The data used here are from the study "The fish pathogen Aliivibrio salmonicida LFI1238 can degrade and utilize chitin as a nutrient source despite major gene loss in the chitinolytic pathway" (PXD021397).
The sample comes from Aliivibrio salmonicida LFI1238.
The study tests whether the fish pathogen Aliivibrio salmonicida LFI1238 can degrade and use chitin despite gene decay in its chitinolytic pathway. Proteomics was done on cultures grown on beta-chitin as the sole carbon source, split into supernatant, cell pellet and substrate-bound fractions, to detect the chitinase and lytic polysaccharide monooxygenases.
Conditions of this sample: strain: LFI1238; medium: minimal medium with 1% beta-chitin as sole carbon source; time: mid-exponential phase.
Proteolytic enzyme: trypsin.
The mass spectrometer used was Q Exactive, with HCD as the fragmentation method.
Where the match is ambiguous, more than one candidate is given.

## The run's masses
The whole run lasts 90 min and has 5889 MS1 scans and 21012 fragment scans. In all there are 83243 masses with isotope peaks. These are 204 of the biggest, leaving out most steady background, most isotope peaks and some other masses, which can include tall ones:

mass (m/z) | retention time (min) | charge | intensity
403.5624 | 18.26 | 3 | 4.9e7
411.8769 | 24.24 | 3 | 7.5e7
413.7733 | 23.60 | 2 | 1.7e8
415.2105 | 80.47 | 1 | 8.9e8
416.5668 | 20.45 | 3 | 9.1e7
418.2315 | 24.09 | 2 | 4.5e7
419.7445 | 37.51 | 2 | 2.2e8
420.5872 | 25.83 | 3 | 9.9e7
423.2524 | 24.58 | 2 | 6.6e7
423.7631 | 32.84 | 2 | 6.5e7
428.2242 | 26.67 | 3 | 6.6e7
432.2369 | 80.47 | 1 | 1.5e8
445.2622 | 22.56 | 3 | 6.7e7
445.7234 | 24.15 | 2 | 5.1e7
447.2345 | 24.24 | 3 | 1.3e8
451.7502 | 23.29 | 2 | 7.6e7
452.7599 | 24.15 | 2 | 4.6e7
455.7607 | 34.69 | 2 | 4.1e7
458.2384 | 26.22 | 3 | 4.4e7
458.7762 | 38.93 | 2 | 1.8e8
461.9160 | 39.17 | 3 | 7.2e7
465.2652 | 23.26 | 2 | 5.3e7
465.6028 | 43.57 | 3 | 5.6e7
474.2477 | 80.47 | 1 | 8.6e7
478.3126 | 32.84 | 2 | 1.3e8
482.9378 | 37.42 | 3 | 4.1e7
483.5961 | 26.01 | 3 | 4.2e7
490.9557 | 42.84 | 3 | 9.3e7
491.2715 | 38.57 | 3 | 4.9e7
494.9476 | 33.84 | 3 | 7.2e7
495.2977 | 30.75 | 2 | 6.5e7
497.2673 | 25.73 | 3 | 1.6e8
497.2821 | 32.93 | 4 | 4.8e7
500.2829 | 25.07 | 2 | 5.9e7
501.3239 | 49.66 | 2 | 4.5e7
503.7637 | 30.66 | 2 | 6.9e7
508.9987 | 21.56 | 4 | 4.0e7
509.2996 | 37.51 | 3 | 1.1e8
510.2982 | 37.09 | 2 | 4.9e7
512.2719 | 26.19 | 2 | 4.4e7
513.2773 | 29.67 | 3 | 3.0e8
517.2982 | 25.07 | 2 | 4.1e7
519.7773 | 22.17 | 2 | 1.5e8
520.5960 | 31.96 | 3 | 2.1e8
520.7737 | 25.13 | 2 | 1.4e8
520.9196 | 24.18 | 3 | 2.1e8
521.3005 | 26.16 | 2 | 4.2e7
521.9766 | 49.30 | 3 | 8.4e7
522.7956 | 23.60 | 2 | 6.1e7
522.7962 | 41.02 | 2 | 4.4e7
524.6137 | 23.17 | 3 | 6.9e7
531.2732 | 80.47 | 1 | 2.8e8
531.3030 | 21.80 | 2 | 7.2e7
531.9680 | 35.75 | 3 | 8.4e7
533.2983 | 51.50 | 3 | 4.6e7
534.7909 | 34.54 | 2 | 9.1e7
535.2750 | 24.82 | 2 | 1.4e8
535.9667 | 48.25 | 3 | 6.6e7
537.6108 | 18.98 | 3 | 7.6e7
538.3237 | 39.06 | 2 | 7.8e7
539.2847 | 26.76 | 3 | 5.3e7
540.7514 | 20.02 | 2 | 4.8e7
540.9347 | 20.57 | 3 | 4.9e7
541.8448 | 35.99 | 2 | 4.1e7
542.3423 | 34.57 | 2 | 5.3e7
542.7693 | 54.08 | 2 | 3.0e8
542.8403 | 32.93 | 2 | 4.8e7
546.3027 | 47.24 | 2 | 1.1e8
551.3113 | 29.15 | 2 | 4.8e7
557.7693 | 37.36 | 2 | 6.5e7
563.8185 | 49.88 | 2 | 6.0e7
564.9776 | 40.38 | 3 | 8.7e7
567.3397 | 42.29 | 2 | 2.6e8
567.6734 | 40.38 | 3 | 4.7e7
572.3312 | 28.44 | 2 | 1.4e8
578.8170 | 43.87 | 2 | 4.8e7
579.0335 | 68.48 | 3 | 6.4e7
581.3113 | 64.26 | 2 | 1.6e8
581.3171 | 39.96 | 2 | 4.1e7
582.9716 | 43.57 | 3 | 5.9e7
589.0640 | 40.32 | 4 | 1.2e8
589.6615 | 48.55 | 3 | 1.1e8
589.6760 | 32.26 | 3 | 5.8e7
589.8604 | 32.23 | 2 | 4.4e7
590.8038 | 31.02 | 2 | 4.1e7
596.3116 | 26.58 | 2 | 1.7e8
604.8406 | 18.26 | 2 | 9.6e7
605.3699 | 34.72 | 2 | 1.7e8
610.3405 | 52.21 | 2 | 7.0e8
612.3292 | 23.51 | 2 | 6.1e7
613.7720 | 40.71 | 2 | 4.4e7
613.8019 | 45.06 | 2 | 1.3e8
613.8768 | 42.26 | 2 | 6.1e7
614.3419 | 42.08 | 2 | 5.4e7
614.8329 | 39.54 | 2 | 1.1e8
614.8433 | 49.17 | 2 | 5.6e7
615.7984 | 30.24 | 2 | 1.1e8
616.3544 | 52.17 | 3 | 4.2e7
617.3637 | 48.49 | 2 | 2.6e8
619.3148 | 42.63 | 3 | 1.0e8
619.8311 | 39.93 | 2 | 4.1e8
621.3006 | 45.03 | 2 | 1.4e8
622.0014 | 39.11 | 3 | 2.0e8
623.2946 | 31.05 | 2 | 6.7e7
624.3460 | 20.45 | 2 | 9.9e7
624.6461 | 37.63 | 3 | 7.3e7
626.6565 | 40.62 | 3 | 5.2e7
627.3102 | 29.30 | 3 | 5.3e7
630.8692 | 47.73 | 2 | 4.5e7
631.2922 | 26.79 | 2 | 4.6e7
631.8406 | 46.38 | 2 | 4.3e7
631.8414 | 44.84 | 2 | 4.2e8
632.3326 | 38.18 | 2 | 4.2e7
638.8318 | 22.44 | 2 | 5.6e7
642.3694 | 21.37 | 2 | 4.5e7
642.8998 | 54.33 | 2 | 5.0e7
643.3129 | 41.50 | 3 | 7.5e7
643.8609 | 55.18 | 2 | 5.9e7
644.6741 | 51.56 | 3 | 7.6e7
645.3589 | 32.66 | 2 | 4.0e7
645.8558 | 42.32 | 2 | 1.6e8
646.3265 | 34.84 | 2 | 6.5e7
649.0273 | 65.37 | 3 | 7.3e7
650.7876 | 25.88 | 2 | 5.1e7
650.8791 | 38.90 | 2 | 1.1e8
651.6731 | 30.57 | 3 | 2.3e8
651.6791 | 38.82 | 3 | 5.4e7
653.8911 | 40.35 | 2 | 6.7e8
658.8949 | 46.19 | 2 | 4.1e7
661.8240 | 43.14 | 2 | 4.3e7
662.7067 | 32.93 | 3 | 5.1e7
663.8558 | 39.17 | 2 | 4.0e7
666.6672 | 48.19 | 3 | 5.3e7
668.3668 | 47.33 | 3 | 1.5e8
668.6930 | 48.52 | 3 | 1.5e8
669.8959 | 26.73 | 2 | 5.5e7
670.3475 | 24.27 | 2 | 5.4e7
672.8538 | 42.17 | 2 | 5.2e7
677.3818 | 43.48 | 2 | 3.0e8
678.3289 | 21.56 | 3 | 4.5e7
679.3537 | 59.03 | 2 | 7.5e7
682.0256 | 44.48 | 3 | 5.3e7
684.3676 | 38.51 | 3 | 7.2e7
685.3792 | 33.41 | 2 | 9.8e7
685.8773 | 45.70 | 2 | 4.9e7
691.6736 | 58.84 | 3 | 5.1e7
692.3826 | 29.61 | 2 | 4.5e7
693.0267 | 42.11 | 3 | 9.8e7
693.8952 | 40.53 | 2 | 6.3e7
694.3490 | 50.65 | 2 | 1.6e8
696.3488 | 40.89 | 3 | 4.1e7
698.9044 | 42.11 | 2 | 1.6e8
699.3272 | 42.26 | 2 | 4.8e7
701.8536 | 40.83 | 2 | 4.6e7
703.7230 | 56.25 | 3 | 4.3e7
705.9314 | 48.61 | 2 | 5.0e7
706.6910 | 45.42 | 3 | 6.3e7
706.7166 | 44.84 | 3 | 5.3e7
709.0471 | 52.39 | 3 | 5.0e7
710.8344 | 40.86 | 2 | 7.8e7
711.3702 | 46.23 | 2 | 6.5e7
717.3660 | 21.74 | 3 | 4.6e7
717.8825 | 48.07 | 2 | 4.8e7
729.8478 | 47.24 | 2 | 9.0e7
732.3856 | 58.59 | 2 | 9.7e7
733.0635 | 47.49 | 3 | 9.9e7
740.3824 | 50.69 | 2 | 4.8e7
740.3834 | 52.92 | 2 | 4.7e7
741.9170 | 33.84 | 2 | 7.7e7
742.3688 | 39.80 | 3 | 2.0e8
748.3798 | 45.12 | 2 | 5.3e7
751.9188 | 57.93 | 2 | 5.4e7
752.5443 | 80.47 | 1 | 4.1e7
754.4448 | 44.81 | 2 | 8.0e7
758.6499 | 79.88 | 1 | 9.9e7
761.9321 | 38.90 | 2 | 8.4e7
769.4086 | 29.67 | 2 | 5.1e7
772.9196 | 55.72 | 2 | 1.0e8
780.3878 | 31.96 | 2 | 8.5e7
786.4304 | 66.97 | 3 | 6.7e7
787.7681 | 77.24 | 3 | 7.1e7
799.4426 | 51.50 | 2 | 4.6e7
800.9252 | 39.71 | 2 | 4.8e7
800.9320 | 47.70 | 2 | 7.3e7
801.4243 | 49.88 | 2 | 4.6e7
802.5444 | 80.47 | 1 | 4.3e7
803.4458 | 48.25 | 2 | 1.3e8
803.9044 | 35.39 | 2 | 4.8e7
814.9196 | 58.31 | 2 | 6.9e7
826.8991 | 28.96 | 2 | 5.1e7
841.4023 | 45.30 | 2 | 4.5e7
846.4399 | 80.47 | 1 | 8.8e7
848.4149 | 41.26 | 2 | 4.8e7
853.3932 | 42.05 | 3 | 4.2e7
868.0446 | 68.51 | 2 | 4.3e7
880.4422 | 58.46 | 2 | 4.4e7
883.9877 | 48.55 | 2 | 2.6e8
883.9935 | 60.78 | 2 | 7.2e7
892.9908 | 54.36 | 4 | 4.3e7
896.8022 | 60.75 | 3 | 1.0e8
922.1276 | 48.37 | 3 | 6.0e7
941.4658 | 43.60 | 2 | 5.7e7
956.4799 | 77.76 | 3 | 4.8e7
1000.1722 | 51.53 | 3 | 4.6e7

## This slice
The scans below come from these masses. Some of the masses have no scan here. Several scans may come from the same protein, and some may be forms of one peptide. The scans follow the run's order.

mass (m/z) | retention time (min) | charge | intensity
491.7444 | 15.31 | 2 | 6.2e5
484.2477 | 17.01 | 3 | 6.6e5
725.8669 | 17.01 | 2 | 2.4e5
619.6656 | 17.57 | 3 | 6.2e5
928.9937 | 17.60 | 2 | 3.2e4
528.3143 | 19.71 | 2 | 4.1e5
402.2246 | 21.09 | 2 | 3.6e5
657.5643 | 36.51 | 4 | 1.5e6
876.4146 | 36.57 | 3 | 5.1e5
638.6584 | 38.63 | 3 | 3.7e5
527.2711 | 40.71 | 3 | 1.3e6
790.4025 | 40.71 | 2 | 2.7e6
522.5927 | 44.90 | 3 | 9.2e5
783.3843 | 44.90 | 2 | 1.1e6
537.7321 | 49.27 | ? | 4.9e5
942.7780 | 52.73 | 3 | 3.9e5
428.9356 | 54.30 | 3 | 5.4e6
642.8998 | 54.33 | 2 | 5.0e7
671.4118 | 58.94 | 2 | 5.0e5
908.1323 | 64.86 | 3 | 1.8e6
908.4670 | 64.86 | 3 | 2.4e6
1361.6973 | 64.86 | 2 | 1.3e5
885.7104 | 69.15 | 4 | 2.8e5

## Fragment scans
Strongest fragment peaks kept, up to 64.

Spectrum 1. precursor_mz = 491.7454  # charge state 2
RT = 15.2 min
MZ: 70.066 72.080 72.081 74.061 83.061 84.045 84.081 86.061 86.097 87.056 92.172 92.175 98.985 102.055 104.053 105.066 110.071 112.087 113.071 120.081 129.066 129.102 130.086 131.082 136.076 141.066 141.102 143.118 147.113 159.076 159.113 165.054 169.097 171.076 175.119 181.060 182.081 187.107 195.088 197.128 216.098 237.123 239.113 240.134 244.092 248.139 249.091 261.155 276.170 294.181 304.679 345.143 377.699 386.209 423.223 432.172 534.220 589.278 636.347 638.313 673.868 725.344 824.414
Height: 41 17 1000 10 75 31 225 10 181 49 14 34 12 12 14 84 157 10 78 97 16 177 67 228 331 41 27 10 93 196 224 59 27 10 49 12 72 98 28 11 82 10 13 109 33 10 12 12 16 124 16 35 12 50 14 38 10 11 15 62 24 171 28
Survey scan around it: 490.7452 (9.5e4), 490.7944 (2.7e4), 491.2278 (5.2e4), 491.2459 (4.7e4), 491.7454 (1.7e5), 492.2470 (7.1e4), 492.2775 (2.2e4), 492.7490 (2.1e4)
Explained peaks: 147.113 (y(1)) | 294.181 (y(2)) | 423.223 (y(3)) | 638.313 (y(5)) | 725.344 (y(6)) | 824.414 (y(7)) | 159.076 (b(2)) | 129.102 (y(1)-H2O) | 130.086 (y(1)-NH3) | 276.170 (y(2)-H2O) | 141.066 (b(2)-H2O) | 240.134 (b(3)-H2O) | 131.082 (a(2)) | 159.113 (internal SV-CO) | 169.097 (internal SV-H2O) | 187.107 (internal SV) | 216.098 (internal TN) | 244.092 (internal NE) | 432.172 (internal STNE) | 72.081 (V immonium) | 74.061 (T immonium) | 84.045 (E-H2O immonium) | 84.081 (K-NH3 immonium) | 87.056 (N immonium) | 102.055 (E immonium) | 120.081 (F immonium)
Candidates, best first:
- ASVSTNEFK (secure)

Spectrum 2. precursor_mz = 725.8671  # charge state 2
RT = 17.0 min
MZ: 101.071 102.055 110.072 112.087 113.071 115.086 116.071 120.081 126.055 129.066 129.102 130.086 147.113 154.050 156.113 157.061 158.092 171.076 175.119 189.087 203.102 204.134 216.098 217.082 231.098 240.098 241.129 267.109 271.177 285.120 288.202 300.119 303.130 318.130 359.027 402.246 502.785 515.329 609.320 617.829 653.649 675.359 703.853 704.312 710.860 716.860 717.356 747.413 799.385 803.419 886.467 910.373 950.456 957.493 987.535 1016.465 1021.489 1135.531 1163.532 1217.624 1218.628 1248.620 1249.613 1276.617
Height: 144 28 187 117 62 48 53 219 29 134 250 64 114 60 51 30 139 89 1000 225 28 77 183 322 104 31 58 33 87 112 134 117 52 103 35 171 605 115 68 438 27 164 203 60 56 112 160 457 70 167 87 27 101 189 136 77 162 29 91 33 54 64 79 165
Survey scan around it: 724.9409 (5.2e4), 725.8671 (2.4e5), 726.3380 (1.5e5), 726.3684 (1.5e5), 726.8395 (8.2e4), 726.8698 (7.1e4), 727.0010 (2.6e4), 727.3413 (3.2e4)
Explained peaks: 175.119 (y(1)) | 288.202 (y(2)) | 747.413 (y(6)) | 502.785 (y(8)(2+)) | 617.829 (y(10)(2+)) | 217.082 (b(2)) | 318.130 (b(3)) | 1016.465 (b(9)) | 1163.532 (b(10)) | 1276.617 (b(11)) | 158.092 (y(1)-NH3) | 271.177 (y(2)-NH3) | 987.535 (y(8)-NH3) | 1217.624 (y(10)-NH3) | 609.320 (y(10)-NH3(2+)) | 300.119 (b(3)-H2O) | 189.087 (a(2)) | 1135.531 (a(10)) | 1248.620 (a(11)) | 716.860 (p-H2O(2+)) | 717.356 (p-NH3(2+)) | 203.102 (internal ET-CO) | 216.098 (internal TN) | 231.098 (internal ET) | 102.055 (E immonium) | 112.087 (R-NH3 immonium) | 120.081 (F immonium) | 1249.613 (a(11)+i)
Candidates, best first:
- SETETRPTNFIR (secure)

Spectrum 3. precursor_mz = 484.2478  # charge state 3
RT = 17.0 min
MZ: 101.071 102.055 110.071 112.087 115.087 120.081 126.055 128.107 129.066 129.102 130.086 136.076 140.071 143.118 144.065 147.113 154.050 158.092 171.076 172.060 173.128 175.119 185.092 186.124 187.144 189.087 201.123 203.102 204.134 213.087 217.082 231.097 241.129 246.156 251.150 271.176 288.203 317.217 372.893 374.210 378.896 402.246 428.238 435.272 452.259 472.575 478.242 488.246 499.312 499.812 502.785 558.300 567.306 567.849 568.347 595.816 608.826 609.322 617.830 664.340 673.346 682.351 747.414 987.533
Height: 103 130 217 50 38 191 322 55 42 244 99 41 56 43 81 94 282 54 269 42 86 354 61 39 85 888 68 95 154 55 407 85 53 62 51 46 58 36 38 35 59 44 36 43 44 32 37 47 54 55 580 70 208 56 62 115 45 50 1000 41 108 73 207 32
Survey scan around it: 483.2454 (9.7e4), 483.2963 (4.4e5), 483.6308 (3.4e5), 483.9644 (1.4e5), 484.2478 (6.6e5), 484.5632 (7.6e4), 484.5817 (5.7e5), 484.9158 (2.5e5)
The same neutral mass as scan 2, at another charge and at about the same time. The peaks in common include scan 2's b(2), y(1), y(2), y(6), y(8)(2+) and y(10)(2+).
Explained peaks: 175.119 (y(1)) | 288.203 (y(2)) | 435.272 (y(3)) | 747.414 (y(6)) | 374.210 (y(6)(2+)) | 452.259 (y(7)(2+)) | 502.785 (y(8)(2+)) | 567.306 (y(9)(2+)) | 617.830 (y(10)(2+)) | 682.351 (y(11)(2+)) | 217.082 (b(2)) | 158.092 (y(1)-NH3) | 271.176 (y(2)-NH3) | 987.533 (y(8)-NH3) | 558.300 (y(9)-H2O(2+)) | 608.826 (y(10)-H2O(2+)) | 609.322 (y(10)-NH3(2+)) | 673.346 (y(11)-H2O(2+)) | 189.087 (a(2)) | 478.242 (p-H2O(3+)) | 203.102 (internal ET-CO) | 213.087 (internal ET-H2O) | 231.097 (internal ET) | 488.246 (internal TETR) | 102.055 (E immonium) | 112.087 (R-NH3 immonium) | 120.081 (F immonium)
Candidates, best first:
- SETETRPTNFIR (secure)

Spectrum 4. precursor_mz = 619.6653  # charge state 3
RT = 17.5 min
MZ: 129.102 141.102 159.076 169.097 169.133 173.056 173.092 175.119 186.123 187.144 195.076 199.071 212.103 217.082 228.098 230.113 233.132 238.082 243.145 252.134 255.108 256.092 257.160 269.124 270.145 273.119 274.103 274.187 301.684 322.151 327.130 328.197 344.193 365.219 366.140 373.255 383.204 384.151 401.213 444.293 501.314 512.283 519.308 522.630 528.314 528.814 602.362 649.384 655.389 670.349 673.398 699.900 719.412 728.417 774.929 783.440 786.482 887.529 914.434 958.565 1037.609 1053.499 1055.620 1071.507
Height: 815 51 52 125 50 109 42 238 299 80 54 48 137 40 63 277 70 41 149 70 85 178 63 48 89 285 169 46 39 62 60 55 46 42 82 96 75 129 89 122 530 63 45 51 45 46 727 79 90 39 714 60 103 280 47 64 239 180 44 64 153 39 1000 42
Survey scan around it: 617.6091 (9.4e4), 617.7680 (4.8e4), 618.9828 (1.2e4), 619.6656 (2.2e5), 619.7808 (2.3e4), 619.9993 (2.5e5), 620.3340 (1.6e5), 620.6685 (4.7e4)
Explained peaks: 175.119 (y(1)) | 274.187 (y(2)) | 373.255 (y(3)) | 444.293 (y(4)) | 501.314 (y(5)) | 602.362 (y(6)) | 301.684 (y(6)(2+)) | 673.398 (y(7)) | 786.482 (y(8)) | 887.529 (y(9)) | 958.565 (y(10)) | 1055.620 (y(11)) | 528.314 (y(11)(2+)) | 649.384 (y(14)(2+)) | 699.900 (y(15)(2+)) | 728.417 (y(16)(2+)) | 173.056 (b(2)) | 274.103 (b(3)) | 1071.507 (b(12)) | 257.160 (y(2)-NH3) | 655.389 (y(7)-H2O) | 328.197 (y(7)-H2O(2+)) | 1037.609 (y(11)-H2O) | 519.308 (y(11)-H2O(2+)) | 719.412 (y(16)-H2O(2+)) | 783.440 (y(17)-H2O(2+)) | 256.092 (b(3)-H2O) | 384.151 (b(4)-H2O) | 1053.499 (b(12)-H2O) | 141.102 (internal PA-CO) | 159.076 (internal GT) | 169.097 (internal PA) | 173.092 (internal AT) | 186.123 (internal GK) | 199.071 (internal DT-H2O) | 212.103 (internal TQ-H2O) | 217.082 (internal DT) | 230.113 (internal TQ) | 243.145 (internal GGK) | 252.134 (internal PAT-H2O) | 270.145 (internal PAT) | 273.119 (internal GTGG) | 344.193 (internal TGGK) | 528.814 (y(11)(2+)+i)
Candidates, best first:
- GDTQGTGGKPATLATGAVVR (secure)

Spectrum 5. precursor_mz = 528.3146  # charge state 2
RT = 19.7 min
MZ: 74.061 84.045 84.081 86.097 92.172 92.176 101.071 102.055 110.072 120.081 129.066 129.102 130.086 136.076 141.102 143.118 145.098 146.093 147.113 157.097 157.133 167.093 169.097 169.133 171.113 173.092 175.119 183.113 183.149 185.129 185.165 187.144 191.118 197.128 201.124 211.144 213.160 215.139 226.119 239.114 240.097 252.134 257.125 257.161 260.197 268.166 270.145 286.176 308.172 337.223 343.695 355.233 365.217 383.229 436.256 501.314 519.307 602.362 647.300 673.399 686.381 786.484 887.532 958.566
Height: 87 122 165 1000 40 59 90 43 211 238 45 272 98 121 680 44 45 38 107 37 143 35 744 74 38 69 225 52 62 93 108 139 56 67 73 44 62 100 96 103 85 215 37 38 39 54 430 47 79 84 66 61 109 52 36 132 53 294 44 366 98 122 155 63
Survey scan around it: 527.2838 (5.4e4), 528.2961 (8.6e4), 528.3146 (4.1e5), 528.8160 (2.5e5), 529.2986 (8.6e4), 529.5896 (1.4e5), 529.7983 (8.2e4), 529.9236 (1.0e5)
Against scan 4, the neutral mass is about 801.36 Da lighter. Recurring here: that scan's y(1), y(5), y(6), y(7), y(8), y(9) and y(10). Shifted by that mass: scan 4's b(12) to 270.145 (b(3) here).
Explained peaks: 175.119 (y(1)) | 501.314 (y(5)) | 602.362 (y(6)) | 673.399 (y(7)) | 786.484 (y(8)) | 887.532 (y(9)) | 958.566 (y(10)) | 169.097 (b(2)) | 270.145 (b(3)) | 383.229 (b(4)) | 257.161 (y(2)-NH3) | 252.134 (b(3)-H2O) | 365.217 (b(4)-H2O) | 436.256 (b(5)-H2O) | 141.102 (a(2)) | 355.233 (a(4)) | 519.307 (p-H2O(2+)) | 101.071 (internal GA-CO) | 129.066 (internal GA) | 143.118 (internal AV-CO) | 145.098 (internal AT-CO) | 157.133 (internal LA-CO) | 171.113 (internal AV) | 173.092 (internal AT) | 185.129 (internal LA) | 187.144 (internal TL-CO) | 197.128 (internal TL-H2O) | 215.139 (internal TL) | 268.166 (internal ATL-H2O) | 286.176 (internal ATL) | 74.061 (T immonium) | 86.097 (L/I immonium)
Candidates, best first:
- PATLATGAVVR (secure)

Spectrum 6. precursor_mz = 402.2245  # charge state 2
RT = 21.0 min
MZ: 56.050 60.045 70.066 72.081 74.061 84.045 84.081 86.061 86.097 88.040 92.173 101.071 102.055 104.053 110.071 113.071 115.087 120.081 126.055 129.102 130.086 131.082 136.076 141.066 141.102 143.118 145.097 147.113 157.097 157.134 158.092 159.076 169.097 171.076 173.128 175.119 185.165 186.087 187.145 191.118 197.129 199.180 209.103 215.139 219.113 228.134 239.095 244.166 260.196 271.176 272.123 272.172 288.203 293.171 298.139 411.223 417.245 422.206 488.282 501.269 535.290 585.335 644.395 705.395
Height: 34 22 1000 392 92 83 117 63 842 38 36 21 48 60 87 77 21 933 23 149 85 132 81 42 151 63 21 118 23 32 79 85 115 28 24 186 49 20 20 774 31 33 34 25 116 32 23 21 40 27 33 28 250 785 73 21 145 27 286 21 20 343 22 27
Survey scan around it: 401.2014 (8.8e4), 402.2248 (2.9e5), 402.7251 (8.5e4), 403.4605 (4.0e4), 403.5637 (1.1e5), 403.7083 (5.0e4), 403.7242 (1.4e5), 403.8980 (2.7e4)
Explained peaks: 175.119 (y(1)) | 288.203 (y(2)) | 417.245 (y(3)) | 488.282 (y(4)) | 585.335 (y(5)) | 293.171 (y(5)(2+)) | 219.113 (b(2)) | 158.092 (y(1)-NH3) | 271.176 (y(2)-NH3) | 191.118 (a(2)) | 141.102 (internal PA-CO) | 169.097 (internal PA) | 298.139 (internal PAE) | 411.223 (internal PAEI) | 70.066 (P immonium) | 84.045 (E-H2O immonium) | 86.097 (L/I immonium) | 102.055 (E immonium) | 120.081 (F immonium)
Candidates, best first:
- AFPAEIR (secure)

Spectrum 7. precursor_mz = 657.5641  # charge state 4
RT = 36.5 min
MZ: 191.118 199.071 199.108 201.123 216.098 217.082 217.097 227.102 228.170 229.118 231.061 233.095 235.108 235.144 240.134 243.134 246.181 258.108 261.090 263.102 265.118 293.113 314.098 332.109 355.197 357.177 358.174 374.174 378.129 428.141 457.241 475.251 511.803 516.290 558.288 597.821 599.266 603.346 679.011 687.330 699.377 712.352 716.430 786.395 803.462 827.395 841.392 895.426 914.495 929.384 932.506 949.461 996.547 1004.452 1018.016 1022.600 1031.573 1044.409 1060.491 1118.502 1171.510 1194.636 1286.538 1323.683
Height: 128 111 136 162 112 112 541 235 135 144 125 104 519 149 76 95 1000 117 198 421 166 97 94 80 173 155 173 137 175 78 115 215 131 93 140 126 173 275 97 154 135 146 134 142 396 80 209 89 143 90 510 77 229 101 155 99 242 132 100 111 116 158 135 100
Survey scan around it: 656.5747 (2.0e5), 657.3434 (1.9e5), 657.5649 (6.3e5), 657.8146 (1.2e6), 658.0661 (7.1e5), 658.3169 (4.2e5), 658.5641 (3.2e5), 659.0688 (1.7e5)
Explained peaks: 246.181 (y(2)) | 475.251 (y(4)) | 603.346 (y(5)) | 716.430 (y(6)) | 803.462 (y(7)) | 932.506 (y(8)) | 1031.573 (y(9)) | 516.290 (y(9)(2+)) | 1194.636 (y(10)) | 597.821 (y(10)(2+)) | 1323.683 (y(11)) | 1018.016 (y(17)(2+)) | 679.011 (y(17)(3+)) | 827.395 (y(21)(3+)) | 263.102 (b(2)) | 378.129 (b(3)) | 228.170 (y(2)-H2O) | 457.241 (y(4)-H2O) | 914.495 (y(8)-H2O) | 235.108 (a(2)) | 199.071 (internal DT-H2O) | 199.108 (internal PE-CO) | 201.123 (internal SI) | 216.098 (internal TN) | 217.082 (internal DT) | 227.102 (internal PE) | 229.118 (internal DI) | 231.061 (internal DD) | 243.134 (internal IE) | 265.118 (internal EY-CO) | 293.113 (internal EY) | 314.098 (internal DDT-H2O) | 332.109 (internal DDT) | 355.197 (internal PEK) | 358.174 (internal KND) | 599.266 (internal PEKED) | 712.352 (internal PEKEDI)
Candidates, best first:
- FDDTNPEKEDIEYVESIKNDVK (secure)

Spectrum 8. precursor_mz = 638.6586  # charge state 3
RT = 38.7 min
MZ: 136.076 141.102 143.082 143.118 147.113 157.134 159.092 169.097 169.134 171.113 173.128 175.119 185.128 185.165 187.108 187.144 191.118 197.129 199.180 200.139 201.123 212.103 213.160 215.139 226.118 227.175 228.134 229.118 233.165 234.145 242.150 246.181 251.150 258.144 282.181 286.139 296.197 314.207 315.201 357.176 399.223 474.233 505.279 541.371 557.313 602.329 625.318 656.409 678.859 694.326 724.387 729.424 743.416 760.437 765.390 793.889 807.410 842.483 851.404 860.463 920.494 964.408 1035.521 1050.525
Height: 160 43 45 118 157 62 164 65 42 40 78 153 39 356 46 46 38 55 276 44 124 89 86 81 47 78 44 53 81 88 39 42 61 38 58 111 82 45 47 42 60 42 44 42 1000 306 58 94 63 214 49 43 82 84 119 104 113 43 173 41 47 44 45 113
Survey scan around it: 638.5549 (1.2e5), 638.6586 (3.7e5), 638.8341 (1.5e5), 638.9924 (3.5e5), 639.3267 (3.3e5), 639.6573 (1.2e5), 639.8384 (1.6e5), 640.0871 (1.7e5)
Explained peaks: 175.119 (y(1)) | 729.424 (y(7)) | 860.463 (y(8)) | 557.313 (y(10)(2+)) | 793.889 (y(14)(2+)) | 851.404 (y(15)(2+)) | 213.160 (b(2)) | 185.165 (a(2)) | 258.144 (internal SGL) | 159.092 (W immonium)
Candidates, best first:
- LVN(+0.98)GWDDPRMPTVSGLR (probable)

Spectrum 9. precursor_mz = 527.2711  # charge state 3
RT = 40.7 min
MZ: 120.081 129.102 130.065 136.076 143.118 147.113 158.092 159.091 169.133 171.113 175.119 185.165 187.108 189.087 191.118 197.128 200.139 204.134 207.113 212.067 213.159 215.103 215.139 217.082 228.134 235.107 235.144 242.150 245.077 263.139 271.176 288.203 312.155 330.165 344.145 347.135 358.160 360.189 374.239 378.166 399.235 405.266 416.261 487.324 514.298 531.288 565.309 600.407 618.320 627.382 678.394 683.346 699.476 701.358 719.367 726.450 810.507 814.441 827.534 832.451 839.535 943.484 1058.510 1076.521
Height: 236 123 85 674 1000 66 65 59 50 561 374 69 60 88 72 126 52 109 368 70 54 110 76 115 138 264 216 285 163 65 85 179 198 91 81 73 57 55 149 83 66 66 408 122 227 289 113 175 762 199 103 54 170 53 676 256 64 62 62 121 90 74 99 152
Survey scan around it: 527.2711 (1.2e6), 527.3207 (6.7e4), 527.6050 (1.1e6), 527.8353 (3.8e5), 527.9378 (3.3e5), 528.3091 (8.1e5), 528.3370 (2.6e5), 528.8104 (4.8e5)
Explained peaks: 175.119 (y(1)) | 288.203 (y(2)) | 416.261 (y(3)) | 531.288 (y(4)) | 618.320 (y(5)) | 719.367 (y(6)) | 360.189 (y(6)(2+)) | 832.451 (y(7)) | 1076.521 (y(9)) | 171.113 (b(2)) | 242.150 (b(3)) | 158.092 (y(1)-NH3) | 271.176 (y(2)-NH3) | 399.235 (y(3)-NH3) | 701.358 (y(6)-H2O) | 814.441 (y(7)-H2O) | 943.484 (y(8)-H2O) | 1058.510 (y(9)-H2O) | 143.118 (a(2)) | 187.108 (internal VD-CO) | 189.087 (internal TS) | 197.128 (internal LT-H2O) | 207.113 (internal AY-CO) | 215.103 (internal VD) | 215.139 (internal LT) | 217.082 (internal DE-CO) | 235.107 (internal AY) | 235.144 (internal YV-CO) | 245.077 (internal DE) | 263.139 (internal YV) | 344.145 (internal VDE) | 358.160 (internal DEL) | 378.166 (internal YVD) | 136.076 (Y immonium)
Candidates, best first:
- GLAYVDELTSDQIR (secure)

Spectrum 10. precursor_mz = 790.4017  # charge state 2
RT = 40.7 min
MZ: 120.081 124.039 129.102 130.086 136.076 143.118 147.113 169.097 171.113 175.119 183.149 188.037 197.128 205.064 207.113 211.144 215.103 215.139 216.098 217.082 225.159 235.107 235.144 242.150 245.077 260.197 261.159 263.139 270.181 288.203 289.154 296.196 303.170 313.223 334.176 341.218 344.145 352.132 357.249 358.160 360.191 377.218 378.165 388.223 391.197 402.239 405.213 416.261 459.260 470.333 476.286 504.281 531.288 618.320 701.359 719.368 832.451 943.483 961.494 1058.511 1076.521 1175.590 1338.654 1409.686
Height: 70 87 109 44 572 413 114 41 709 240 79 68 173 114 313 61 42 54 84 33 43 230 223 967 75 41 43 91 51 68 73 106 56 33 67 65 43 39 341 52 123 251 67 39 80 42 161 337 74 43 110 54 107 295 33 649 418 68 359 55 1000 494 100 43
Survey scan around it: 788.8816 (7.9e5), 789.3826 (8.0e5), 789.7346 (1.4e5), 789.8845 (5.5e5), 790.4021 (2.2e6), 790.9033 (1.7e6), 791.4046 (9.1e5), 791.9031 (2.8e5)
The same neutral mass as scan 9, in a different charge state and at about the same time. The peaks in common include scan 9's y(1), y(2), y(3), y(4), y(5), y(6), y(7) and y(9).
Explained peaks: 175.119 (y(1)) | 288.203 (y(2)) | 416.261 (y(3)) | 531.288 (y(4)) | 618.320 (y(5)) | 719.368 (y(6)) | 832.451 (y(7)) | 961.494 (y(8)) | 1076.521 (y(9)) | 1175.590 (y(10)) | 1338.654 (y(11)) | 1409.686 (y(12)) | 171.113 (b(2)) | 242.150 (b(3)) | 405.213 (b(4)) | 504.281 (b(5)) | 701.359 (y(6)-H2O) | 943.483 (y(8)-H2O) | 1058.511 (y(9)-H2O) | 143.118 (a(2)) | 377.218 (a(4)) | 476.286 (a(5)) | 197.128 (internal LT-H2O) | 207.113 (internal AY-CO) | 215.103 (internal VD) | 215.139 (internal LT) | 217.082 (internal DE-CO) | 235.107 (internal AY) | 235.144 (internal YV-CO) | 245.077 (internal DE) | 263.139 (internal YV) | 334.176 (internal AYV) | 344.145 (internal VDE) | 358.160 (internal DEL) | 378.165 (internal YVD) | 136.076 (Y immonium)
Candidates, best first:
- GLAYVDELTSDQIR (secure)

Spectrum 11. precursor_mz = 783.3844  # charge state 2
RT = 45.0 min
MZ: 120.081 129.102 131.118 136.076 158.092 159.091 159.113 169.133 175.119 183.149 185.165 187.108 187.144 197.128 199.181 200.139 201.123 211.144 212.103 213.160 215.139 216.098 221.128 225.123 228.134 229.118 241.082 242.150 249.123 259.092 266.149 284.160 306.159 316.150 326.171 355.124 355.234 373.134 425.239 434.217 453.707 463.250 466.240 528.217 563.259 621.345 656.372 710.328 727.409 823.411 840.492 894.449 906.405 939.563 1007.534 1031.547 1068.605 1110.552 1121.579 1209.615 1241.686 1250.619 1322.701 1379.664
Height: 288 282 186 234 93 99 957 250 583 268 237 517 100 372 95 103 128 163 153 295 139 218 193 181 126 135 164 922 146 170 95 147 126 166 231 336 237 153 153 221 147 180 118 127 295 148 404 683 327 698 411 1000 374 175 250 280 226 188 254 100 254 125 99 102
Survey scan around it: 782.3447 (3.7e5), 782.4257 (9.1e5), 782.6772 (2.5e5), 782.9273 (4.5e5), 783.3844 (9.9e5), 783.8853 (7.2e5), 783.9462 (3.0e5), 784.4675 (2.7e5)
Explained peaks: 175.119 (y(1)) | 306.159 (y(2)) | 434.217 (y(3)) | 563.259 (y(4)) | 710.328 (y(5)) | 823.411 (y(6)) | 894.449 (y(7)) | 1007.534 (y(8)) | 1121.579 (y(9)) | 1250.619 (y(10)) | 1379.664 (y(11)) | 187.108 (b(2)) | 316.150 (b(3)) | 158.092 (y(1)-NH3) | 159.113 (a(2)) | 355.124 (internal EEN-H2O) | 373.134 (internal EEN) | 120.081 (F immonium)
Candidates, best first:
- SVEENLALFEQMR (secure)

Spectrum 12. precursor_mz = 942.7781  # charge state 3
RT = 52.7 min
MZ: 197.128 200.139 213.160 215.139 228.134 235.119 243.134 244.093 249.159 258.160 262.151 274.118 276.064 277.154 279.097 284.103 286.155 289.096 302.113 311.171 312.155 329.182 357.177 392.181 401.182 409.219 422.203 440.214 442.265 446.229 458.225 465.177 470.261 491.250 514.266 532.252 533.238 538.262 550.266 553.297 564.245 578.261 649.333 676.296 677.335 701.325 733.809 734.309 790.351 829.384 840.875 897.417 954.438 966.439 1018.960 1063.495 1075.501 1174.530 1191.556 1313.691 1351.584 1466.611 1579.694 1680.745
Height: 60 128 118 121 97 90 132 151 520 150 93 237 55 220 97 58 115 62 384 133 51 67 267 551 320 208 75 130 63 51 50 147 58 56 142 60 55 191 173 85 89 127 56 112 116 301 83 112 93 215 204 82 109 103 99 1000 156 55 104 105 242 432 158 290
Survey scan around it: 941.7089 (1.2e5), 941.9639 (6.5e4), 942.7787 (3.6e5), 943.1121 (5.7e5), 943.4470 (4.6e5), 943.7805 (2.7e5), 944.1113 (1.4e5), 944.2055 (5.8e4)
Explained peaks: 262.151 (y(2)) | 409.219 (y(3)) | 538.262 (y(4)) | 701.325 (y(5)) | 829.384 (y(6)) | 966.439 (y(7)) | 1063.495 (y(8)) | 532.252 (y(8)(2+)) | 1191.556 (y(9)) | 1351.584 (y(10)) | 676.296 (y(10)(2+)) | 1466.611 (y(11)) | 733.809 (y(11)(2+)) | 1579.694 (y(12)) | 790.351 (y(12)(2+)) | 1680.745 (y(13)) | 840.875 (y(13)(2+)) | 897.417 (y(14)(2+)) | 954.438 (y(15)(2+)) | 1018.960 (y(16)(2+)) | 1075.501 (y(17)(2+)) | 277.154 (b(2)) | 392.181 (b(3)) | 578.261 (b(4)) | 677.335 (b(5)) | 1174.530 (y(9)-NH3) | 249.159 (a(2)) | 550.266 (a(4)) | 649.333 (a(5)) | 197.128 (internal IT-H2O) | 200.139 (internal NI-CO) | 213.160 (internal VL) | 215.139 (internal IT) | 228.134 (internal NI) | 235.119 (internal PH) | 243.134 (internal LE) | 244.093 (internal EN) | 258.160 (internal WV-CO) | 274.118 (internal DW-CO) | 276.064 (internal DC(+57.02)) | 279.097 (internal YD) | 286.155 (internal WV) | 289.096 (internal C(+57.02)Q) | 302.113 (internal DW) | 311.171 (internal NIT-H2O) | 329.182 (internal NIT) | 357.177 (internal LEN) | 401.182 (internal DWV) | 442.265 (internal NITI) | 458.225 (internal ENIT) | 465.177 (internal YDW) | 470.261 (internal LENI) | 514.266 (internal DWVL) | 564.245 (internal YDWV) | 734.309 (y(11)(2+)+i)
Candidates, best first:
- LYDWVLENITIDC(+57.02)QPHQYEFSR (secure)

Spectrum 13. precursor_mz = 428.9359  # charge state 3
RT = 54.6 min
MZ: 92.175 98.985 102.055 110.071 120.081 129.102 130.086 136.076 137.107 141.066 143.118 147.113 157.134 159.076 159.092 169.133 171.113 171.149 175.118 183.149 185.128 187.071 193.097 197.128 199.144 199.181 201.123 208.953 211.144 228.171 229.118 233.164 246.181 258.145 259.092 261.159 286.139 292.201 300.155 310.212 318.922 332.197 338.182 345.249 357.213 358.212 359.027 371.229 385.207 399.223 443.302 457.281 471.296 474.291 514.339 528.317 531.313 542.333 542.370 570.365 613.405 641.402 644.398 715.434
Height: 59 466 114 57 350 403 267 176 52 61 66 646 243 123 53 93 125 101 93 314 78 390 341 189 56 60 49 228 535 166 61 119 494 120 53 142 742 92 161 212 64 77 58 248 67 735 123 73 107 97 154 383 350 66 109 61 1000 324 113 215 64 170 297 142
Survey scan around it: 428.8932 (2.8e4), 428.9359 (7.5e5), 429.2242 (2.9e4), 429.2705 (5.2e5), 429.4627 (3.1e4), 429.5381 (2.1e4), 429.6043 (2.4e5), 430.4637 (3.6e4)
Explained peaks: 147.113 (y(1)) | 246.181 (y(2)) | 345.249 (y(3)) | 474.291 (y(4)) | 531.313 (y(5)) | 644.398 (y(6)) | 715.434 (y(7)) | 197.128 (b(2)) | 310.212 (b(3)) | 457.281 (b(4)) | 570.365 (b(5)) | 641.402 (b(6)) | 129.102 (y(1)-H2O) | 130.086 (y(1)-NH3) | 228.171 (y(2)-H2O) | 292.201 (b(3)-H2O) | 169.133 (a(2)) | 542.370 (a(5)) | 613.405 (a(6)) | 286.139 (internal GEV) | 300.155 (internal IGE) | 332.197 (internal FIA) | 358.212 (internal PLF) | 385.207 (internal GEVV) | 399.223 (internal IGEV) | 471.296 (internal PLFI) | 542.333 (internal PLFIA) | 102.055 (E immonium) | 120.081 (F immonium)
Candidates, best first:
- VPLFIAIGEVVK (secure)

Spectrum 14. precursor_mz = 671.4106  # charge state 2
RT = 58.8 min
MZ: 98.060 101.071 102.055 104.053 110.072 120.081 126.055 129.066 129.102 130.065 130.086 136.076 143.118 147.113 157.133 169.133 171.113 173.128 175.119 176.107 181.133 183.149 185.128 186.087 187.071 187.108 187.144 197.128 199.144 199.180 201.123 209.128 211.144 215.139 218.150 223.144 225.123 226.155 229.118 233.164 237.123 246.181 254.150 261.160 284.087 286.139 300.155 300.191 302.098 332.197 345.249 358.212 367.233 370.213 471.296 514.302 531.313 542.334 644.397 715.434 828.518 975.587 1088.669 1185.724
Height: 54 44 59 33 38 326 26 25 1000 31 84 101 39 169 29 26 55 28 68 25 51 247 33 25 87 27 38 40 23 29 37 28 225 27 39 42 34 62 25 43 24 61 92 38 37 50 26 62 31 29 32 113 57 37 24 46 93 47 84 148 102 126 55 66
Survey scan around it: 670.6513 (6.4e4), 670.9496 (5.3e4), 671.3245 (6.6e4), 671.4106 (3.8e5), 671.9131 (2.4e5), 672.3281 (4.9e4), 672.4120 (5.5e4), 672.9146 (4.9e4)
Relative to scan 13, this peptide measures about 57.02 Da heavier. Recurring here: that scan's y(1), y(2), y(3), y(5), y(6) and y(7). Moved by the same mass: that scan's b(2) to 254.150, b(3) to 367.233, b(4) to 514.302.
Explained peaks: 147.113 (y(1)) | 246.181 (y(2)) | 345.249 (y(3)) | 531.313 (y(5)) | 644.397 (y(6)) | 715.434 (y(7)) | 828.518 (y(8)) | 975.587 (y(9)) | 1088.669 (y(10)) | 1185.724 (y(11)) | 254.150 (b(2)) | 367.233 (b(3)) | 514.302 (b(4)) | 130.086 (y(1)-NH3) | 129.102 (a(1)) | 226.155 (a(2)) | 143.118 (internal IG-CO) | 157.133 (internal IA-CO) | 171.113 (internal IG) | 183.149 (internal PL-CO) | 185.128 (internal IA) | 187.071 (internal GE) | 199.144 (internal VV) | 201.123 (internal EV-CO) | 211.144 (internal PL) | 229.118 (internal EV) | 233.164 (internal LF-CO) | 261.160 (internal LF) | 286.139 (internal GEV) | 300.155 (internal IGE) | 332.197 (internal FIA) | 358.212 (internal PLF) | 471.296 (internal PLFI) | 542.334 (internal PLFIA) | 102.055 (E immonium) | 120.081 (F immonium)
Candidates, best first:
- (+57.02)-VPLFIAIGEVVK (probable)

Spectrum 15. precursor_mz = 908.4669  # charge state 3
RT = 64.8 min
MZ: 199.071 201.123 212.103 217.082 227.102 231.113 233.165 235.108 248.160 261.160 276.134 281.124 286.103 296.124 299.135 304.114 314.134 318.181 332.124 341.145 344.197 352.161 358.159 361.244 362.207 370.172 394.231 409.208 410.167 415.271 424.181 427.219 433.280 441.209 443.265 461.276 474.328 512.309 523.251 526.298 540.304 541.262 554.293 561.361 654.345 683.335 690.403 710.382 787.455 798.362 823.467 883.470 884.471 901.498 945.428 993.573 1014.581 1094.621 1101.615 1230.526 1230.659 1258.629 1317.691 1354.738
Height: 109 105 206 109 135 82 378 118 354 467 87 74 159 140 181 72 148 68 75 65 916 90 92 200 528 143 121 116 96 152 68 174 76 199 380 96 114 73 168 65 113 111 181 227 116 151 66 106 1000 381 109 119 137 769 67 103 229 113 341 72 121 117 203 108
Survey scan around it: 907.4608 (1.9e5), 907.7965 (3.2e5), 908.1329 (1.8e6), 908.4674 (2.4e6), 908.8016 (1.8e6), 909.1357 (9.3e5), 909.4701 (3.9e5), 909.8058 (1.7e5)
Explained peaks: 248.160 (y(2)) | 361.244 (y(3)) | 474.328 (y(4)) | 561.361 (y(5)) | 690.403 (y(6)) | 787.455 (y(7)) | 394.231 (y(7)(2+)) | 901.498 (y(8)) | 1101.615 (y(10)) | 1230.659 (y(11)) | 1317.691 (y(12)) | 261.160 (b(2)) | 362.207 (b(3)) | 461.276 (b(4)) | 1258.629 (b(12)) | 884.471 (y(8)-NH3) | 344.197 (b(3)-H2O) | 443.265 (b(4)-H2O) | 883.470 (b(9)-H2O) | 233.165 (a(2)) | 433.280 (a(4)) | 199.071 (internal SE-H2O) | 201.123 (internal TV) | 212.103 (internal PN) | 217.082 (internal SE) | 227.102 (internal PE) | 235.108 (internal FS) | 281.124 (internal PNS-H2O) | 286.103 (internal SES-H2O) | 296.124 (internal PES-H2O) | 299.135 (internal PNS) | 304.114 (internal SES) | 314.134 (internal PES) | 341.145 (internal NPE) | 358.159 (internal LED) | 370.172 (internal PNSA) | 427.219 (internal PESL) | 441.209 (internal PNSAA) | 540.304 (internal PESLI) | 554.293 (internal PNSAAL)
Candidates, best first:
- LFTVPNSAALEDFSESINPESLITK isolated at M+1 (secure)

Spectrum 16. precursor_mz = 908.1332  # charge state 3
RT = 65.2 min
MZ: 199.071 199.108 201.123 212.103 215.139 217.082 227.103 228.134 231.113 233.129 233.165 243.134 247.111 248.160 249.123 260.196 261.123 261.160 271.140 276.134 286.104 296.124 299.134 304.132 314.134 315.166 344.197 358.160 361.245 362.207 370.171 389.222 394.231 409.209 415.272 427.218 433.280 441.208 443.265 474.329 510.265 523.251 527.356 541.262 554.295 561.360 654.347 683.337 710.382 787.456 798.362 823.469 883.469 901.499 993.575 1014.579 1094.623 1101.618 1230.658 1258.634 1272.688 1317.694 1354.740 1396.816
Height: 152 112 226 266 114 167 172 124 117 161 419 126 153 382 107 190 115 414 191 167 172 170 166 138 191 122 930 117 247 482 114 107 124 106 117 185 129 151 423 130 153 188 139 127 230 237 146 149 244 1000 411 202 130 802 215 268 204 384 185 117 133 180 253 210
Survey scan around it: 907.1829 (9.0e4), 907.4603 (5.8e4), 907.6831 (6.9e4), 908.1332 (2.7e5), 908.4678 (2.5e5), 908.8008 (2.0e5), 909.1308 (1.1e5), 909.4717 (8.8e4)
Explained peaks: 248.160 (y(2)) | 361.245 (y(3)) | 474.329 (y(4)) | 561.360 (y(5)) | 787.456 (y(7)) | 394.231 (y(7)(2+)) | 901.499 (y(8)) | 1101.618 (y(10)) | 1230.658 (y(11)) | 1317.694 (y(12)) | 261.160 (b(2)) | 362.207 (b(3)) | 1258.634 (b(12)) | 344.197 (b(3)-H2O) | 443.265 (b(4)-H2O) | 883.469 (b(9)-H2O) | 233.165 (a(2)) | 199.071 (internal SE-H2O) | 199.108 (internal PE-CO) | 201.123 (internal TV) | 212.103 (internal PN) | 215.139 (internal IT) | 217.082 (internal SE) | 227.103 (internal PE) | 228.134 (internal IN) | 231.113 (internal FT-H2O) | 243.134 (internal LE) | 249.123 (internal FT) | 296.124 (internal PES-H2O) | 299.134 (internal PNS) | 314.134 (internal PES) | 315.166 (internal SIN) | 358.160 (internal LED) | 370.171 (internal PNSA) | 427.218 (internal PESL) | 441.208 (internal PNSAA) | 554.295 (internal PNSAAL)
Candidates, best first:
- LFTVPNSAALEDFSESINPESLITK (secure)

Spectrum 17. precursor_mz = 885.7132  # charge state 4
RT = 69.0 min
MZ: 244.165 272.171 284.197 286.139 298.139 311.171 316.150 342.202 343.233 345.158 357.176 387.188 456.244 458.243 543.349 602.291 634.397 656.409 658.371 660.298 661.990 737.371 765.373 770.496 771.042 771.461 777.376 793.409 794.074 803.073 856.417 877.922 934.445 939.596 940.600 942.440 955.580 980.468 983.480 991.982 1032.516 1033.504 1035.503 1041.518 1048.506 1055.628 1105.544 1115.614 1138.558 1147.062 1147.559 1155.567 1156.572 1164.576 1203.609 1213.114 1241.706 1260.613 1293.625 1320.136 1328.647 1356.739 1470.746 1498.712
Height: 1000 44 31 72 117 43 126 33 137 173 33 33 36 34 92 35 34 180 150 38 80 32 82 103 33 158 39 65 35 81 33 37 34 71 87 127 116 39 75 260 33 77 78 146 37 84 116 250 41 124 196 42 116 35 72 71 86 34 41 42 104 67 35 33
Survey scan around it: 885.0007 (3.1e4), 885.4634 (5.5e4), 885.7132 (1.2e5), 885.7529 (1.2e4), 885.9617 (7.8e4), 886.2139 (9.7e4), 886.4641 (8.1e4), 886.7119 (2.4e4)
Explained peaks: -
Candidates, best first: no confident match

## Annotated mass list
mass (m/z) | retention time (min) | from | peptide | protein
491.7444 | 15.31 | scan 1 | ASVSTNEFK | efp
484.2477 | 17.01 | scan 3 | SETETRPTNFIR | glnS
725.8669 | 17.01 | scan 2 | SETETRPTNFIR | glnS
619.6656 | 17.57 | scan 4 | GDTQGTGGKPATLATGAVVR | efp
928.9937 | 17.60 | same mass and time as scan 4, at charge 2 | GDTQGTGGKPATLATGAVVR | efp
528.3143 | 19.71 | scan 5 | PATLATGAVVR | efp
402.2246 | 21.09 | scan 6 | AFPAEIR | glnS
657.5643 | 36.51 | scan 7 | FDDTNPEKEDIEYVESIKNDVK | glnS
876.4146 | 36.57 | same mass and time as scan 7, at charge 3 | FDDTNPEKEDIEYVESIKNDVK | glnS
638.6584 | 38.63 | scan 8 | LVN(+0.98)GWDDPRMPTVSGLR | glnS
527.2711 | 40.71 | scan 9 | GLAYVDELTSDQIR | glnS
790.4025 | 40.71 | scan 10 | GLAYVDELTSDQIR | glnS
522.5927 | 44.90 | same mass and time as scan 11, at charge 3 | SVEENLALFEQMR | glnS
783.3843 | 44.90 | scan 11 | SVEENLALFEQMR | glnS
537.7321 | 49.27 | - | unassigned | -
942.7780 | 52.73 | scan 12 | LYDWVLENITIDC(+57.02)QPHQYEFSR | glnS
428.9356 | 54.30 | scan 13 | VPLFIAIGEVVK | efp
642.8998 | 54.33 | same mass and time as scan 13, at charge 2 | VPLFIAIGEVVK | efp
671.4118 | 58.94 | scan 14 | (+57.02)-VPLFIAIGEVVK | efp
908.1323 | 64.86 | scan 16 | LFTVPNSAALEDFSESINPESLITK | glnS
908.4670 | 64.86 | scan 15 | LFTVPNSAALEDFSESINPESLITK isolated at M+1 | glnS
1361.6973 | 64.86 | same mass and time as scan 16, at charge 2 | LFTVPNSAALEDFSESINPESLITK | glnS
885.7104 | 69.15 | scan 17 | unassigned | -

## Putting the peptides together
- Scans 1, 4, 5, 13 and 14: 4 peptides of Elongation factor P (efp, B6EMS2). These scans cover residues 2-10 and 144-175 of its 188 residues.
- Scans 2, 3, 6, 7, 8, 9, 10, 11, 12, 15 and 16: 8 peptides of Glutamine--tRNA ligase (glnS, B6EHL7). These scans cover residues 2-13, 66-87, 118-131, 150-162, 240-261, 282-298, 466-472 and 477-501 of its 552 residues.